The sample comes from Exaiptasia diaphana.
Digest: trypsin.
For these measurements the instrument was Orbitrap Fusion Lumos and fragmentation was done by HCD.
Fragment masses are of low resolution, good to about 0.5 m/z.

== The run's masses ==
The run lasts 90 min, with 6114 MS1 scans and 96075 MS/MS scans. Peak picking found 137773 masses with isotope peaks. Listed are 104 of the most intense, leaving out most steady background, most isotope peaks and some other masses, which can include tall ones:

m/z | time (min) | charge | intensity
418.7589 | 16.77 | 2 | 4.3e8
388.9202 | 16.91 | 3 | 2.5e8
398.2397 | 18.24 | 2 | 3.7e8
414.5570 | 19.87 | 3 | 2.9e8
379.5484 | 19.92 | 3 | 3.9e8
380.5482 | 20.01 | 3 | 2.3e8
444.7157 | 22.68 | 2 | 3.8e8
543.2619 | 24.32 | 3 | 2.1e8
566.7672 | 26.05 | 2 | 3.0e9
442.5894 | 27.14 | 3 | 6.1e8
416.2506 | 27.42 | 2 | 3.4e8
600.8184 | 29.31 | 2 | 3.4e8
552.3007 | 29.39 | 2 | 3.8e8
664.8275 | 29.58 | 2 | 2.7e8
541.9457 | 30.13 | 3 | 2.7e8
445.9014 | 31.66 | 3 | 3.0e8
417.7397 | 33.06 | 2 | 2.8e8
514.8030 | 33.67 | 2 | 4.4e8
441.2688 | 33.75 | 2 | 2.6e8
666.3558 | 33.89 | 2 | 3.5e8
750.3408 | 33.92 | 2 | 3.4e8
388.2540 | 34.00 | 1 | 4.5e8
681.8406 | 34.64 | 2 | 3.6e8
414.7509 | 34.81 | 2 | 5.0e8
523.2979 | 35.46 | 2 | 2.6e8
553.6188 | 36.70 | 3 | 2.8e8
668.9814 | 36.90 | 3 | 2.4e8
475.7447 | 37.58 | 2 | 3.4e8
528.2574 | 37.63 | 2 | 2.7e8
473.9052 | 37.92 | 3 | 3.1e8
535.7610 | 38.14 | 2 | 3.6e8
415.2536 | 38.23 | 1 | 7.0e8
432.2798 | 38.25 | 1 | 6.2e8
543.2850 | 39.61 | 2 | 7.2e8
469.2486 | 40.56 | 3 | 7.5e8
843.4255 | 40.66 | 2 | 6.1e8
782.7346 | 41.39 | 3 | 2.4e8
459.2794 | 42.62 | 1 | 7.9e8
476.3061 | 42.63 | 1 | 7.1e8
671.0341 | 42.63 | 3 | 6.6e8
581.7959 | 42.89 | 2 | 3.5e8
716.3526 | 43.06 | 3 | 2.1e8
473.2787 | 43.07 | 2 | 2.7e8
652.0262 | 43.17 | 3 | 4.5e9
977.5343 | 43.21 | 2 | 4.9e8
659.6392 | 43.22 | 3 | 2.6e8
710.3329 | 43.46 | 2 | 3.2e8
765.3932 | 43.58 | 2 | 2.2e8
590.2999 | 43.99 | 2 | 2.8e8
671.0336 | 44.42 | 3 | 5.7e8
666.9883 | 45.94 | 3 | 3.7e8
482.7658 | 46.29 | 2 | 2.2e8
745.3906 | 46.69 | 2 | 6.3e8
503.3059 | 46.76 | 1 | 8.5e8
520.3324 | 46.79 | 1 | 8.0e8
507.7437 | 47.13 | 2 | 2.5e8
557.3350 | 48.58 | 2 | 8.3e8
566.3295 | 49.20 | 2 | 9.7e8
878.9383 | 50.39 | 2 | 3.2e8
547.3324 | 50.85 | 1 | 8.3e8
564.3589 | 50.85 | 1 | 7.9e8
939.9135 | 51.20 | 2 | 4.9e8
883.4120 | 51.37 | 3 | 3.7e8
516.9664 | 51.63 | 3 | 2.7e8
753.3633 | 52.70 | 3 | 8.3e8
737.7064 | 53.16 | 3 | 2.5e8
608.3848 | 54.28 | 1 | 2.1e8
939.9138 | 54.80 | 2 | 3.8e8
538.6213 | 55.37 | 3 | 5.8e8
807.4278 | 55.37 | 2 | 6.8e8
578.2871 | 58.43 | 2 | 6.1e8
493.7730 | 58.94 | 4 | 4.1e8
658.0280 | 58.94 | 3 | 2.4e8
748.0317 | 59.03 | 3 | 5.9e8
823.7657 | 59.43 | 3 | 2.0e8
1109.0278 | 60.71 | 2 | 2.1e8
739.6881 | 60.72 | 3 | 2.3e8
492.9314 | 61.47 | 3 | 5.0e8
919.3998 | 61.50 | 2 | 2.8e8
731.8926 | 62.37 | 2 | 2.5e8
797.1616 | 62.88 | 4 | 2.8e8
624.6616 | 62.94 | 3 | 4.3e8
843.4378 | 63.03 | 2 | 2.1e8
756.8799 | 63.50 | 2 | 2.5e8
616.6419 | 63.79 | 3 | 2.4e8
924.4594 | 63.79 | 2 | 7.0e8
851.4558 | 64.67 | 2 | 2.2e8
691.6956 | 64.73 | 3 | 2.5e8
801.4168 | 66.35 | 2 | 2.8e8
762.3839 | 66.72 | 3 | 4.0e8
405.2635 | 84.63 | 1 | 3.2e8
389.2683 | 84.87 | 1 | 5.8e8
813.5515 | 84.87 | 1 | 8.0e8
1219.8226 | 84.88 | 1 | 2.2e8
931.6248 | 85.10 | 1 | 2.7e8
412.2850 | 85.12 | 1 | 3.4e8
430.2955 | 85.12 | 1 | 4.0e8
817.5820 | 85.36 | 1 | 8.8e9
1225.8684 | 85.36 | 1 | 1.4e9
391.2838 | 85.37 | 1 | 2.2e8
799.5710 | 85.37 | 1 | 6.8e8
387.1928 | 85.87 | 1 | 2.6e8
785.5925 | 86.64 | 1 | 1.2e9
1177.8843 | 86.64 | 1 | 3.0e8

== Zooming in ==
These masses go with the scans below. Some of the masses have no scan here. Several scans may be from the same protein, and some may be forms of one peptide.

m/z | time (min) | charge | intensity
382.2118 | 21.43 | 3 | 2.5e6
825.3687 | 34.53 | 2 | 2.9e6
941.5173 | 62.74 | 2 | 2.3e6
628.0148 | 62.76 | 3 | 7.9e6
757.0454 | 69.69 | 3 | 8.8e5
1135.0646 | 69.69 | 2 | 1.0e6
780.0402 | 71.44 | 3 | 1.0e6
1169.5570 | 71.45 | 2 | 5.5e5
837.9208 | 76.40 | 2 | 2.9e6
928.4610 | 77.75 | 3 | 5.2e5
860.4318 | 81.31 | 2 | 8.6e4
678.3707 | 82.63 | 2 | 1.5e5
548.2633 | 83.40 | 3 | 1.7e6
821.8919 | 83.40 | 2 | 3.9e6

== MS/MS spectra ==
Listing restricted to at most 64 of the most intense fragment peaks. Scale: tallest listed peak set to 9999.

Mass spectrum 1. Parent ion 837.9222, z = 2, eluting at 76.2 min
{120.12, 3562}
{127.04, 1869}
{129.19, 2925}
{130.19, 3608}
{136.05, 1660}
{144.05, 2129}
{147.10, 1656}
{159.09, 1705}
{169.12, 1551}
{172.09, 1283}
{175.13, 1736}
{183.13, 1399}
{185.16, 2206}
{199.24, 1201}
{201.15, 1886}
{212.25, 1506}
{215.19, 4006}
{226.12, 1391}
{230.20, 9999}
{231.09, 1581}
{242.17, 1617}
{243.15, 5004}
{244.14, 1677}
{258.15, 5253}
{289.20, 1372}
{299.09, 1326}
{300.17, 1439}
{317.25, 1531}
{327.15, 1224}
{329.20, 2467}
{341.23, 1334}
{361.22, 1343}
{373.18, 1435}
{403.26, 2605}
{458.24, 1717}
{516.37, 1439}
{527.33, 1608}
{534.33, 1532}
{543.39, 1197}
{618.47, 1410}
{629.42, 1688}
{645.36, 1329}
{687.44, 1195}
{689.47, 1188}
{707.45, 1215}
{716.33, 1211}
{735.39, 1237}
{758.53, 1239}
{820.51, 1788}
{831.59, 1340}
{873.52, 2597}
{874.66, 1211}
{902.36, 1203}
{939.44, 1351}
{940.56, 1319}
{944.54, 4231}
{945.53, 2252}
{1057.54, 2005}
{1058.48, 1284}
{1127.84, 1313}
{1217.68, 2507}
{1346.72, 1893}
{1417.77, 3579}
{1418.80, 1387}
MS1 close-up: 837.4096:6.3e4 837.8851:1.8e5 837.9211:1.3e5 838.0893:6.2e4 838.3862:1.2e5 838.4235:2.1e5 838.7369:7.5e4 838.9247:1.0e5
Match: [Carbamidomethyl]-SIAEC[Carbamidomethyl]LADELINAAK
Confidence: 60%
From: Small ribosomal subunit protein uS7 domain-containing protein (A0A913XML9), if the peptide is right
Assignments: a2 = 230.20, b2 = 258.15, y9 = 944.54, y1-NH3 = 130.19, y13 = 1417.77, y1-H2O = 129.19, y4 = 403.26, y8 = 873.52, y11 = 1217.68, b3 = 329.20, y9 13C = 945.53, y10 = 1057.54, y12 = 1346.72, y2-NH3 = 201.15, b4 = 458.24, y6 = 629.42, y1 = 147.10, y5 = 516.37, y13 13C = 1418.80, y3 = 289.20, y10 13C = 1058.48, y7 = 758.53, y8 13C = 874.66

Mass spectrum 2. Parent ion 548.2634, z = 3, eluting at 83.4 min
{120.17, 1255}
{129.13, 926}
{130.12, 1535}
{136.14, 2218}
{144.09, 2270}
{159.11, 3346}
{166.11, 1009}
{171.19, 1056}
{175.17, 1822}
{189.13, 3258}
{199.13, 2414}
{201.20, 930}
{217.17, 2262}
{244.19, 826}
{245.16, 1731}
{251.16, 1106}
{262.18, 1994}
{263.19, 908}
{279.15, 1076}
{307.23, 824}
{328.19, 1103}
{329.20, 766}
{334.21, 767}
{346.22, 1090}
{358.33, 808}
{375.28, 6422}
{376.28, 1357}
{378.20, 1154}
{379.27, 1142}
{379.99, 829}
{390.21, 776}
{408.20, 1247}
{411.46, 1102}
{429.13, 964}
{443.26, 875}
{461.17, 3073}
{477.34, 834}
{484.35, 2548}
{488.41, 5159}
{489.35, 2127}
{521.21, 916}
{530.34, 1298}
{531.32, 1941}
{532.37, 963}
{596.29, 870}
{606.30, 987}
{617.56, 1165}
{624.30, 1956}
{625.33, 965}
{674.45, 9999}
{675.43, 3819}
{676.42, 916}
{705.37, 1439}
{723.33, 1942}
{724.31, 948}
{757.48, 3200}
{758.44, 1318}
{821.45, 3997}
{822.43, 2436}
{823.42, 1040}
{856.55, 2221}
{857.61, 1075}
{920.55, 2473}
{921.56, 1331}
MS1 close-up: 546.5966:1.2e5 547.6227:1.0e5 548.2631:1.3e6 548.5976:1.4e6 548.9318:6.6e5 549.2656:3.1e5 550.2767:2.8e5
Match: DTEDYVVM[Oxidation]WLLSR
Confidence: 99%
From: Anoctamin (A0A913Y8U2)
Assignments: y5 = 674.45, y3 = 375.28, y4 = 488.41, y6 = 821.45, y5 13C = 675.43, Imm-W = 159.11, a2 = 189.13, b4 = 461.17, y7 = 920.55, b2-H2O = 199.13, b2 = 217.17, Imm-Y = 136.14, y4 13C = 489.35, y2 = 262.18, b5 = 624.30, b6 = 723.33, y1 = 175.17, y3 13C = 376.28, y7 13C = 921.56, b3-H2O = 328.19, y6++ = 411.46, b3 = 346.22, b5-H2O = 606.30, b5 13C = 625.33, b6 13C = 724.31, a5 = 596.29, y2-H2O = 244.19

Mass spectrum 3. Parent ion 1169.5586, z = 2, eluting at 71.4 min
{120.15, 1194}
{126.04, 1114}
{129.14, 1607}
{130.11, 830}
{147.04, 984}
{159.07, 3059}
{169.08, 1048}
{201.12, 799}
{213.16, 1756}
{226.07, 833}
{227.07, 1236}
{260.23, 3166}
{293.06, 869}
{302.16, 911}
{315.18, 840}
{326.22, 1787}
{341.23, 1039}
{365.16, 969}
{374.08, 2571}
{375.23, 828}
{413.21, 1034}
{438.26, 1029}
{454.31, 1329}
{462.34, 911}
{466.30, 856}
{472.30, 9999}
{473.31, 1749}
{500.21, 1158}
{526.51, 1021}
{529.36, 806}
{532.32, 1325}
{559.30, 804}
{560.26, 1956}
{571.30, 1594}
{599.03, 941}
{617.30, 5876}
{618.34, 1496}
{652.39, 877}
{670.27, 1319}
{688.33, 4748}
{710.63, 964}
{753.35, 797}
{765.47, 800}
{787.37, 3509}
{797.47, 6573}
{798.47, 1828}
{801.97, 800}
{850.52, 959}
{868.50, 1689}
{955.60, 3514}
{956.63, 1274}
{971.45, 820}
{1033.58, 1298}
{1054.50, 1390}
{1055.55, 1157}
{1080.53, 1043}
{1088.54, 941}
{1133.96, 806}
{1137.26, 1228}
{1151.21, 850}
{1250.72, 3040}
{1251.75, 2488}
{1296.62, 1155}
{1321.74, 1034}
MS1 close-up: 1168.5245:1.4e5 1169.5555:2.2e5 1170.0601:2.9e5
Match: [Acetyl]-SEDWGAVDDAPVVSAPEVPDIK
Confidence: 99%
From: Small ribosomal subunit protein uS7 domain-containing protein (A0A913XML9)
Assignments: y4 = 472.30, y7 = 797.47, b5 = 617.30, b6 = 688.33, y9 = 955.60, b7 = 787.37, y2 = 260.23, Imm-W = 159.07, y12 = 1250.72, b3 = 374.08, y12 13C = 1251.75, b4 = 560.26, y7 13C = 798.47, y4 13C = 473.31, y8 = 868.50, y1-H2O = 129.14, y5 = 571.30, b5 13C = 618.34, y10 = 1054.50, y4-H2O = 454.31, a4 = 532.32, b6-H2O = 670.27, y9 13C = 956.63, y10 13C = 1055.55, y13 = 1321.74, y1 = 147.04, y8-H2O = 850.52, b10 = 1088.54, y3 = 375.23

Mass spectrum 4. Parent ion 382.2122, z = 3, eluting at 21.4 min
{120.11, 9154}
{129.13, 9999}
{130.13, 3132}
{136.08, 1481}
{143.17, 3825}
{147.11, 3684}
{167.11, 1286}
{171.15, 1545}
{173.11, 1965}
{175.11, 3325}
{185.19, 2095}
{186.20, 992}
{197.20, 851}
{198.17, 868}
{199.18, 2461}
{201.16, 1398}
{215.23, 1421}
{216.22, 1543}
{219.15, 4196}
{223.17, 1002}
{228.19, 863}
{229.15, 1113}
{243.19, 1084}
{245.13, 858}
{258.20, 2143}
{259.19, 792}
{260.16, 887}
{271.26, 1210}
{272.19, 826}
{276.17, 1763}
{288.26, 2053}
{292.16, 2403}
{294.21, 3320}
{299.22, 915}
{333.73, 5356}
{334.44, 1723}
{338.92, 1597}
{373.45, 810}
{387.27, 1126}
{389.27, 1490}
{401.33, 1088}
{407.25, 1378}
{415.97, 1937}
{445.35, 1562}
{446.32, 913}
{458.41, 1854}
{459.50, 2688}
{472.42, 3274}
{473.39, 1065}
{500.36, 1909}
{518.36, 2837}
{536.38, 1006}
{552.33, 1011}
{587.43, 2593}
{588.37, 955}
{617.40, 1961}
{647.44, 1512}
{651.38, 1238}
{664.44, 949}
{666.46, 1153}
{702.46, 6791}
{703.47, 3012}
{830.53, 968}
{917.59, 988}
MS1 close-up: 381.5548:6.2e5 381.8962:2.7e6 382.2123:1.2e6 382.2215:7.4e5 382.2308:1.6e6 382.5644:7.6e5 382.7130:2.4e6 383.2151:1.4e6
Match: AVDGDELGKIK
Confidence: 65%
From: Anoctamin (A0A913Y8U2), if the peptide is right
Assignments: y1-H2O = 129.13, a2 = 143.17, y1 = 147.11, b6++ = 294.21, b6 = 587.43, a3 = 258.20, b5 = 458.41, y4 = 445.35, b2 = 171.15, b6 13C = 588.37, y2 = 260.16

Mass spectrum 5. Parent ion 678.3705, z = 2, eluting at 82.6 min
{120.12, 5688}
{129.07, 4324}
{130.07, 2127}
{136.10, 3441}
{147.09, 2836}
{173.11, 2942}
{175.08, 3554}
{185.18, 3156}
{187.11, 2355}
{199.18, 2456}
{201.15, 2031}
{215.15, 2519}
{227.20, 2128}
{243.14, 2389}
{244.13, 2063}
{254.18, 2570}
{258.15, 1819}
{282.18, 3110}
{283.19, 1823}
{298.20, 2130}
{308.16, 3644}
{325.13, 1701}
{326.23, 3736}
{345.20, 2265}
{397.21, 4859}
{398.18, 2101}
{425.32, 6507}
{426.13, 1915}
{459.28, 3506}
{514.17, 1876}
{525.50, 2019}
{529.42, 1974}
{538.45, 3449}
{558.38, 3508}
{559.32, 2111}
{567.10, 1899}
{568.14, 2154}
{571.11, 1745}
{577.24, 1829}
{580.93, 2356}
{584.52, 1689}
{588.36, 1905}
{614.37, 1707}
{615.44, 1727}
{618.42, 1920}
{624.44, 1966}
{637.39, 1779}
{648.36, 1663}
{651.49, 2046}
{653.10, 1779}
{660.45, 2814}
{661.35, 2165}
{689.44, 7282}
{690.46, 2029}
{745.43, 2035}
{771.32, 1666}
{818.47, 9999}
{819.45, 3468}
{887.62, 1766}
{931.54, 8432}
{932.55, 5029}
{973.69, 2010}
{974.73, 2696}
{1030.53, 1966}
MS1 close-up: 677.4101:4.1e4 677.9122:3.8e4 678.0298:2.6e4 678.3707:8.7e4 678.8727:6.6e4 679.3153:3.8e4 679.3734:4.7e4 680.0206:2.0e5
Match: [Gln->pyro-Glu]-QTIVLEMVNGLR
Confidence: 99%
From: Anoctamin (A0A913Y8U2)
Assignments: y7 = 818.47, y8 = 931.54, y6 = 689.44, b4 = 425.32, y8 13C = 932.55, b3 = 326.23, b3-H2O = 308.16, y1 = 175.08, y5 = 558.38, y4 = 459.28, y7 13C = 819.45, b5 = 538.45, a2 = 185.18, y3 or y6++ = 345.20, a3 = 298.20, y6 13C = 690.46, y9 = 1030.53, b4 13C = 426.13

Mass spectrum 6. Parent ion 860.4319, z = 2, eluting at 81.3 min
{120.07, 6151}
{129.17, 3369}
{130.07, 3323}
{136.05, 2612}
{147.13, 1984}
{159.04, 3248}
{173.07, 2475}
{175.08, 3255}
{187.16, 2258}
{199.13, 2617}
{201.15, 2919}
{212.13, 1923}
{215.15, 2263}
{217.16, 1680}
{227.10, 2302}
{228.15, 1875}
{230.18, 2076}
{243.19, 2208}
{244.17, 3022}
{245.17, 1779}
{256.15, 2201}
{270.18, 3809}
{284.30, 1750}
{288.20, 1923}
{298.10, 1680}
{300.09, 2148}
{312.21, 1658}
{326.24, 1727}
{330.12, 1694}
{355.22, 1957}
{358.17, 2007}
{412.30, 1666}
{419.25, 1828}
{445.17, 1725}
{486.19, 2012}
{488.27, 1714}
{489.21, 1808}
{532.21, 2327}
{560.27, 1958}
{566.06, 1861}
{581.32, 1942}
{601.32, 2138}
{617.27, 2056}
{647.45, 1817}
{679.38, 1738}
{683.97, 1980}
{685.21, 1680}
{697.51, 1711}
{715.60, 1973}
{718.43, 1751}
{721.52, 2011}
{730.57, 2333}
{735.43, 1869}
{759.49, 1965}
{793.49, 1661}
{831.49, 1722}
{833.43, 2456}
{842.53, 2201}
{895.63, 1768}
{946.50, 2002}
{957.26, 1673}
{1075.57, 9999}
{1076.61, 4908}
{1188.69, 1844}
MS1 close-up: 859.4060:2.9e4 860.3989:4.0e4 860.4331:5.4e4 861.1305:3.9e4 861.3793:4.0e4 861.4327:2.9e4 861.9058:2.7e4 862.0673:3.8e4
Match: SSLEDLPWIFIEDR
Confidence: 99%
From: HEPN domain-containing protein (A0A913XLR3)
Assignments: y8 = 1075.57, Imm-F = 120.07, y8 13C = 1076.61, b3-H2O = 270.18, y1 or b2 = 175.08, Imm-W = 159.04, y4 or b5 = 532.21, a6 = 617.27, a2 = 147.13, b3 = 288.20, y9 = 1188.69, y3 = 419.25, y5 = 679.38

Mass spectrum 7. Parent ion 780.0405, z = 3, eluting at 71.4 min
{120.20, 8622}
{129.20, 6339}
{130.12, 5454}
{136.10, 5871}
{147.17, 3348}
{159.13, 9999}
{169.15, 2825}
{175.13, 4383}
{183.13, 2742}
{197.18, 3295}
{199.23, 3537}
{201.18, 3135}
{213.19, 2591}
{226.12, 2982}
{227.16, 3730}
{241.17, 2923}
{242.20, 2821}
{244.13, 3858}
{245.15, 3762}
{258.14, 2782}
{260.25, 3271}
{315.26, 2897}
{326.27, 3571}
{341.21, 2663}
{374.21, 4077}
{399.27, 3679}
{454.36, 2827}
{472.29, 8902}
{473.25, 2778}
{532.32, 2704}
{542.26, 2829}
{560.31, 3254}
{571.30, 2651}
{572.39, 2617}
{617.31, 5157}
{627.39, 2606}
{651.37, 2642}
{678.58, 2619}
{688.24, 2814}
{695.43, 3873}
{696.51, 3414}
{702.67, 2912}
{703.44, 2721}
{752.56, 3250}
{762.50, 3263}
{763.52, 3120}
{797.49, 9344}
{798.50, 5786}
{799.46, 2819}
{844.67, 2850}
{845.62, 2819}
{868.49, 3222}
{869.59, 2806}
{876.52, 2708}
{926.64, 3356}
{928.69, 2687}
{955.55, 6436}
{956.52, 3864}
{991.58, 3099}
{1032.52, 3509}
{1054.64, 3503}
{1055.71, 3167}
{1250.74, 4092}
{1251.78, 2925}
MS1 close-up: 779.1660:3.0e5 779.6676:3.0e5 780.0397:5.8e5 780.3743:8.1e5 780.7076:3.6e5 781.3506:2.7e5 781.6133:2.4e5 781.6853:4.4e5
Same neutral mass as scan 3, in a different charge state and at about the same time. Recurring here: scan 3's y2, y4, y5, y7, y8, y9, y10 and y12.
Match: [Acetyl]-SEDWGAVDDAPVVSAPEVPDIK
Confidence: 99%
From: Small ribosomal subunit protein uS7 domain-containing protein (A0A913XML9)
Assignments: Imm-W = 159.13, y7 = 797.49, y4 = 472.29, y9 = 955.55, y1-H2O = 129.20, y7 13C = 798.50, b5 = 617.31, y12 = 1250.74, b3 = 374.21, y9 13C = 956.52, y7++ = 399.27, y10 = 1054.64, y1 = 147.17, y2 = 260.25, b15-H2O++ = 762.50, b4 = 560.31, y8 = 868.49, y12 13C = 1251.78, b2-H2O = 241.17, b4-H2O = 542.26, y4-H2O = 454.36, b6 = 688.24, y4 13C = 473.25, a4 = 532.32, y5 = 571.30

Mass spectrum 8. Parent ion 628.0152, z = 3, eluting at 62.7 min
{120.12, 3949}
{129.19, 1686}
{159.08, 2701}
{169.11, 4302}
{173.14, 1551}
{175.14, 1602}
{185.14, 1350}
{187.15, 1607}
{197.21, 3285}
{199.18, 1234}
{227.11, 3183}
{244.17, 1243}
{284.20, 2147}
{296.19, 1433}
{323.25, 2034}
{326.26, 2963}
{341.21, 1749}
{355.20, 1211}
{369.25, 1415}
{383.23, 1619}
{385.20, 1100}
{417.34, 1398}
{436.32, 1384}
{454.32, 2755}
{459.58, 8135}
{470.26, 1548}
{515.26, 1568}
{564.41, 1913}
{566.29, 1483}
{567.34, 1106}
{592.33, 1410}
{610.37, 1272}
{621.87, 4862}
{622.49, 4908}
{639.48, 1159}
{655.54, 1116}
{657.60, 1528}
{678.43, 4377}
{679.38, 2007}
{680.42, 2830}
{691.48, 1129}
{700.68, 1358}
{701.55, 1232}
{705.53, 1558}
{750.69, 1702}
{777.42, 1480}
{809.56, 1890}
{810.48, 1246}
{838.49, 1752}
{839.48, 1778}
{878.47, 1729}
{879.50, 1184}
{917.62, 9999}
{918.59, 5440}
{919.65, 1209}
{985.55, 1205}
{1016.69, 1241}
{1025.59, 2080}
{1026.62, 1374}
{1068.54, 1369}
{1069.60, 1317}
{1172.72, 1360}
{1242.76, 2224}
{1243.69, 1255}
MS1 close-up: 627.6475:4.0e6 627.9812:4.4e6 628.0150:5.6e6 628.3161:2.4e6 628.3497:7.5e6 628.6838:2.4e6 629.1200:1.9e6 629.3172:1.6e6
Match: DAPVVSAPEVPDIKLFGK
Confidence: 99%
From: Small ribosomal subunit protein uS7 domain-containing protein (A0A913XML9)
Assignments: y8 = 917.62, y8++ = 459.58, y8 13C = 918.59, y11++ = 621.87, b2-H2O = 169.11, Imm-F = 120.12, a5 = 454.32, a2 = 159.08, y11 = 1242.76, b3 = 284.20, y14++ = 750.69, y1-H2O = 129.19, b4 = 383.23, b2 = 187.15, y6 = 705.53, y12++ = 657.60, y16+++ = 566.29, y5 = 592.33, y11 13C = 1243.69, y9 = 1016.69

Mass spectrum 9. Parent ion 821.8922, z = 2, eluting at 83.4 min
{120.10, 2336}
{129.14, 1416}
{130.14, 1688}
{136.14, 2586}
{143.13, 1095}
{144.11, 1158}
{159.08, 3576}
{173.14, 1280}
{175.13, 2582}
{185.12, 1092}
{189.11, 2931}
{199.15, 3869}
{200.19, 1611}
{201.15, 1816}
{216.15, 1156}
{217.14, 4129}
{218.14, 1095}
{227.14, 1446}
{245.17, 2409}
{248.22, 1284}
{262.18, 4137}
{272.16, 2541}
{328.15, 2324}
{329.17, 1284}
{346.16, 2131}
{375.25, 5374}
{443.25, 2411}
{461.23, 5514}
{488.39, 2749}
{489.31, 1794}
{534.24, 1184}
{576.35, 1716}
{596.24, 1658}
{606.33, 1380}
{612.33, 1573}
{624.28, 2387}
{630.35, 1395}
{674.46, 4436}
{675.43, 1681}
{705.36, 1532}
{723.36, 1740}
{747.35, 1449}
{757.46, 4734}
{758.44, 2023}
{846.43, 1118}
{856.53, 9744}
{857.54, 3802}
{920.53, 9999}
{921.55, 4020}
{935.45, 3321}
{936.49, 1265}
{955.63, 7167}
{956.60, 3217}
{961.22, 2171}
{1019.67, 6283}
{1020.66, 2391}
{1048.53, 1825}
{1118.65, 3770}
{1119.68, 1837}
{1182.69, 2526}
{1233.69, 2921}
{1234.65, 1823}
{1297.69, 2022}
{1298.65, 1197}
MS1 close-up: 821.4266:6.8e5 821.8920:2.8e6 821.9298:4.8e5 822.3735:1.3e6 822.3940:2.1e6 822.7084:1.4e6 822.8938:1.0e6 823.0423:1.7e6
Same neutral mass as scan 2, in a different charge state and at about the same time. The peaks in common include that scan's b5, b6, y1, y2, y3, y4, y5 and y7.
Match: DTEDYVVM[Oxidation]WLLSR
Confidence: 99%
From: Anoctamin (A0A913Y8U2)
Assignments: y7 = 920.53, y8 = 1019.67, b4 = 461.23, y3 = 375.25, y5 = 674.46, y2 = 262.18, b2 = 217.14, y7 13C = 921.55, b2-H2O = 199.15, Imm-W = 159.08, a2 = 189.11, y4 = 488.39, Imm-Y = 136.14, y1 = 175.13, y9 = 1182.69, b4-H2O = 443.25, y2-NH3 = 245.17, y8 13C = 1020.66, b5 = 624.28, b3-H2O = 328.15, b3 = 346.16, y10 = 1297.69, b6 = 723.36, y5 13C = 675.43, a5 = 596.24, b6-H2O = 705.36, b5-H2O = 606.33, y10 13C = 1298.65

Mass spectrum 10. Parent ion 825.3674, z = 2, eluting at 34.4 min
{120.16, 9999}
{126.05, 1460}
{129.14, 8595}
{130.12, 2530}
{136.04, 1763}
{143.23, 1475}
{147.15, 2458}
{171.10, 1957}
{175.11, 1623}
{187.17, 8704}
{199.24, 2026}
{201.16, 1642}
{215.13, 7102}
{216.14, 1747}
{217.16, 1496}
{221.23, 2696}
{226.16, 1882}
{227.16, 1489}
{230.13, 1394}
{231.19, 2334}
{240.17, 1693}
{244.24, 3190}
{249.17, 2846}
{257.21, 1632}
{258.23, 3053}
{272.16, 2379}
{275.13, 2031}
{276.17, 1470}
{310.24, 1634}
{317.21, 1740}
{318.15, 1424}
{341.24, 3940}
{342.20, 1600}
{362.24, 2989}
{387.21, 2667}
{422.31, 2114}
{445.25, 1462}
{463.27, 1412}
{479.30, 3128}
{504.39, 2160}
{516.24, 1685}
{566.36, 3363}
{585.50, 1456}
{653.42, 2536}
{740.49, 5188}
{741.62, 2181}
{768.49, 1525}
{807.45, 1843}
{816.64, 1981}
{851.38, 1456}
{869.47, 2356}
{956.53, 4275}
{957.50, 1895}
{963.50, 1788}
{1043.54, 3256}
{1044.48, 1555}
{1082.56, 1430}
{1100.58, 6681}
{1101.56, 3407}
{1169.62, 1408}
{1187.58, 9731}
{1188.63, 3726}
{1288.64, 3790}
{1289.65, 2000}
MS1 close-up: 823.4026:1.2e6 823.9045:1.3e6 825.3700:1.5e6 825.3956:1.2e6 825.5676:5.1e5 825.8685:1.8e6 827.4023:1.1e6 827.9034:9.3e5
Match: DVFTSGSSESSSGFQK
Confidence: 99%
From: Anoctamin (A0A913Y8U2)
Assignments: Imm-F = 120.16, y12 = 1187.58, a2 = 187.17, y1-H2O = 129.14, b2 = 215.13, y11 = 1100.58, y7 = 740.49, y9 = 956.53, y13 = 1288.64, y12 13C = 1188.63, y11 13C = 1101.56, y5 = 566.36, y10 = 1043.54, y4 = 479.30, y2-NH3 = 258.23, b3 = 362.24, y6 = 653.42, y1 = 147.15, y8 = 869.47, y7 13C = 741.62, y3 = 422.31, y2 = 275.13, y13 13C = 1289.65, prec-H2O++ = 816.64, y9 13C = 957.50, y2-H2O = 257.21, y10 13C = 1044.48, b4-H2O = 445.25, y11-H2O = 1082.56, b4 = 463.27

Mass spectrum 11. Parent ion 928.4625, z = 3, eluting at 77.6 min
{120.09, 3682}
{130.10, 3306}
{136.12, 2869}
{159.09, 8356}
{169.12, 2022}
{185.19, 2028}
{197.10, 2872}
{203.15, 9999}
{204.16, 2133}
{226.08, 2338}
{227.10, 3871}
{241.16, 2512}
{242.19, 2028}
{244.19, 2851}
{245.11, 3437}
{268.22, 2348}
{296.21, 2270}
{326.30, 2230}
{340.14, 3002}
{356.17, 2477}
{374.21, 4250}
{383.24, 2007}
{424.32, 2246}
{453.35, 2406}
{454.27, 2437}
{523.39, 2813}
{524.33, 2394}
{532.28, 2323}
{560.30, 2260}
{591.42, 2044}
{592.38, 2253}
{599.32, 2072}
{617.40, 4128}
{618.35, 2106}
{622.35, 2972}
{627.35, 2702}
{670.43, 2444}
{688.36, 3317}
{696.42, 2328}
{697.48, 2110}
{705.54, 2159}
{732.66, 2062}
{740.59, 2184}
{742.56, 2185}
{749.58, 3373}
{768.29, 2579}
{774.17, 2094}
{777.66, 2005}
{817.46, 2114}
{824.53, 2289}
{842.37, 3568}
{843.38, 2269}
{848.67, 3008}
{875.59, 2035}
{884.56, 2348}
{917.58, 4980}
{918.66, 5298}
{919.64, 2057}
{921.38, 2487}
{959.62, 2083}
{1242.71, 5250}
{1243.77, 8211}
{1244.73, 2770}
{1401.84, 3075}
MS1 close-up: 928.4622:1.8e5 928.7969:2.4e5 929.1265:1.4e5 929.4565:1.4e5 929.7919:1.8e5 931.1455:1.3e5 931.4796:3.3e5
Relative to scan 3, the neutral mass is about 445.26 Da heavier. Shared peaks include that scan's b3, b4, b5 and b6. Moved by the same mass: that scan's y1 to 592.38 (y5 here), y2 to 705.54 (y6 here), y4 to 917.58 (y8 here), y7 to 1242.71 (y11 here).
Match: [Acetyl]-SEDWGAVDDAPVVSAPEVPDIKLFGK
Confidence: 90%
From: Small ribosomal subunit protein uS7 domain-containing protein (A0A913XML9)
Assignments: Imm-W = 159.09, y11 = 1242.71, y8 = 917.58, b3 = 374.21, b5 = 617.40, Imm-F = 120.09, b6 = 688.36, b1 = 130.10, y16++ = 848.67, b2-H2O = 241.16, b3-H2O = 356.17, a4 = 532.28, b4 = 560.30, y5 = 592.38, y6 = 705.54, y2 = 204.16, b5 13C = 618.35, b5-H2O = 599.32

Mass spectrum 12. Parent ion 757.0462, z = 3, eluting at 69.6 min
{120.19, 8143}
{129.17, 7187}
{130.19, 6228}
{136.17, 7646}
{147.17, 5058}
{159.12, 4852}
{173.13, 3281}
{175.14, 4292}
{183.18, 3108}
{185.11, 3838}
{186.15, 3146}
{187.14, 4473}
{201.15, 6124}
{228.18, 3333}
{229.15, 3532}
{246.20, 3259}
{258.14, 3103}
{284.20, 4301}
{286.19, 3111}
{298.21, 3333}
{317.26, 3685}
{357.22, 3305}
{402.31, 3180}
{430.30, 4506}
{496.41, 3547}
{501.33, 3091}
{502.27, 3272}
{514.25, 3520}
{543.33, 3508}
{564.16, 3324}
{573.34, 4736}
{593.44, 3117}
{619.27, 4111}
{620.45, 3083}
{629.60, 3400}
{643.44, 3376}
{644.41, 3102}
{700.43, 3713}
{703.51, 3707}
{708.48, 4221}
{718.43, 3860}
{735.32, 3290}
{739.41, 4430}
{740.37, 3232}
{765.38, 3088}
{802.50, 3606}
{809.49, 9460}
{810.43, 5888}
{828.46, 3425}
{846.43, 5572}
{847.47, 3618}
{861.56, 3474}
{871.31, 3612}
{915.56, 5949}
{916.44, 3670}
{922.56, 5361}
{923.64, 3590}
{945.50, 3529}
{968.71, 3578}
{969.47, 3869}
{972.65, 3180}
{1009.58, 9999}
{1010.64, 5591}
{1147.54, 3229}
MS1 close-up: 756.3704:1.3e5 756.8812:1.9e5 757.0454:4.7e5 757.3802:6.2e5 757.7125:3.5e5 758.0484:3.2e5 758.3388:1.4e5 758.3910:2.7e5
Match: WSTEDVQVSDISLTDYIAVK
Confidence: 99%
From: Small ribosomal subunit protein uS7 domain-containing protein (A0A913XML9)
Assignments: y9 = 1009.58, y7 = 809.49, Imm-Y = 136.17, y1-H2O = 129.17, y7 13C = 810.43, y9 13C = 1010.64, b7 = 846.43, y8 = 922.56, y1 = 147.17, Imm-W = 159.12, y4 = 430.30, y6 = 708.48, b5 = 619.27, b6 = 718.43, y3 = 317.26, b7 13C = 847.47, y8 13C = 923.64, b8 = 945.50, y2-H2O = 228.18, y2 or a2 = 246.20, b10 = 1147.54, y5 = 593.44

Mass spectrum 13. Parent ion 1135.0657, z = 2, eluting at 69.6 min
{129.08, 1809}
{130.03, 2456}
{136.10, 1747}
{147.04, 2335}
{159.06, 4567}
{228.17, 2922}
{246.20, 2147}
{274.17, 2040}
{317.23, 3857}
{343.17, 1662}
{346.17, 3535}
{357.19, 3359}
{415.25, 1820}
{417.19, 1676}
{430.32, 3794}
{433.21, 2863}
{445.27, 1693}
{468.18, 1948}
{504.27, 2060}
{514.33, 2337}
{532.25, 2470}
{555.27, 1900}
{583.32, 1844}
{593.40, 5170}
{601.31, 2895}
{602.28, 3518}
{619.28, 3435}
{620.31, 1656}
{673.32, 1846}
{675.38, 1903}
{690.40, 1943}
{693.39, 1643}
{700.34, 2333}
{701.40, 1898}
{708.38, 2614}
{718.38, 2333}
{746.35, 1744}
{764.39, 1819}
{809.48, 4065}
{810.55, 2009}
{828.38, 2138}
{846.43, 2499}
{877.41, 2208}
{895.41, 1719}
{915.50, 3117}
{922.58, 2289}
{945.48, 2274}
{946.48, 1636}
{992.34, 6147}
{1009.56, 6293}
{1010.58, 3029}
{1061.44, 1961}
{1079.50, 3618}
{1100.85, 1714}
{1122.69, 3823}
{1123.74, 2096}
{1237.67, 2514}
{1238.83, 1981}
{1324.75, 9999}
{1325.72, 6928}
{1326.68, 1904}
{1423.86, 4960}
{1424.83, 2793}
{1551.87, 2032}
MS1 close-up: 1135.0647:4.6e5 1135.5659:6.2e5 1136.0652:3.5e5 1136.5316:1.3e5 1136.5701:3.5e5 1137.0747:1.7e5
The same neutral mass as scan 12, in a different charge state and at about the same time. Recurring here: that scan's y1, y3, y4, y5, y6, y7, y8 and y9.
Match: WSTEDVQVSDISLTDYIAVK
Confidence: 99%
From: Small ribosomal subunit protein uS7 domain-containing protein (A0A913XML9)
Assignments: y12 = 1324.75, y12 13C = 1325.72, y9 = 1009.56, y5 = 593.40, y13 = 1423.86, y7 = 809.48, y3 = 317.23, y10 = 1122.69, y4 = 430.32, b5 = 619.28, b3-H2O = 357.19, y9 13C = 1010.58, y2-H2O = 228.17, b5-H2O = 601.31, y13 13C = 1424.83, y6 = 708.38, y11 = 1237.67, b7 = 846.43, y1-NH3 = 130.03, y1 = 147.04, b6-H2O = 700.34, b6 = 718.38, y8 = 922.58, b8 = 945.48, y2 or a2 = 246.20, b7-H2O = 828.38, y10 13C = 1123.74, b4 = 504.27, b2 = 274.17, y14 = 1551.87, y7 13C = 810.55, y11 13C = 1238.83, y6-H2O or a6 = 690.40, y1-H2O = 129.08, Imm-Y = 136.10, b5 13C = 620.31, b8 13C = 946.48

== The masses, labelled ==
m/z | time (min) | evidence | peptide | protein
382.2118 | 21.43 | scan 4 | AVDGDELGKIK (uncertain) | Anoctamin (A0A913Y8U2), if the peptide is right
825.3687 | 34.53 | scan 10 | DVFTSGSSESSSGFQK | Anoctamin (A0A913Y8U2)
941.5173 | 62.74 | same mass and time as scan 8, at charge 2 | DAPVVSAPEVPDIKLFGK | Small ribosomal subunit protein uS7 domain-containing protein (A0A913XML9)
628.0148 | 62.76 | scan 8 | DAPVVSAPEVPDIKLFGK | Small ribosomal subunit protein uS7 domain-containing protein (A0A913XML9)
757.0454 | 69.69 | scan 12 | WSTEDVQVSDISLTDYIAVK | Small ribosomal subunit protein uS7 domain-containing protein (A0A913XML9)
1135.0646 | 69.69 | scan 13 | WSTEDVQVSDISLTDYIAVK | Small ribosomal subunit protein uS7 domain-containing protein (A0A913XML9)
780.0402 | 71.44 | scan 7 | [Acetyl]-SEDWGAVDDAPVVSAPEVPDIK | Small ribosomal subunit protein uS7 domain-containing protein (A0A913XML9)
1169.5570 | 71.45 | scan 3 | [Acetyl]-SEDWGAVDDAPVVSAPEVPDIK | Small ribosomal subunit protein uS7 domain-containing protein (A0A913XML9)
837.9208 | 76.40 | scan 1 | [Carbamidomethyl]-SIAEC[Carbamidomethyl]LADELINAAK (uncertain) | Small ribosomal subunit protein uS7 domain-containing protein (A0A913XML9), if the peptide is right
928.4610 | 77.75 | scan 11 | [Acetyl]-SEDWGAVDDAPVVSAPEVPDIKLFGK | Small ribosomal subunit protein uS7 domain-containing protein (A0A913XML9)
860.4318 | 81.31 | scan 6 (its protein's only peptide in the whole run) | SSLEDLPWIFIEDR | HEPN domain-containing protein (A0A913XLR3) (rests on one peptide)
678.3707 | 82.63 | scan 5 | [Gln->pyro-Glu]-QTIVLEMVNGLR | Anoctamin (A0A913Y8U2)
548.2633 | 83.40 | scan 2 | DTEDYVVM[Oxidation]WLLSR | Anoctamin (A0A913Y8U2)
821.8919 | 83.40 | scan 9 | DTEDYVVM[Oxidation]WLLSR | Anoctamin (A0A913Y8U2)

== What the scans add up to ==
- Scans 2, 5, 9 and 10: 3 peptides of Anoctamin (A0A913Y8U2). These scans cover residues 18-33, 62-74 and 151-162 of its 701 residues. Scan 4 may belong here too.
- Scans 3, 7, 8, 11, 12 and 13: 4 peptides of Small ribosomal subunit protein uS7 domain-containing protein (A0A913XML9). These scans cover residues 2-47 of its 209 residues. Scan 1 may belong here too.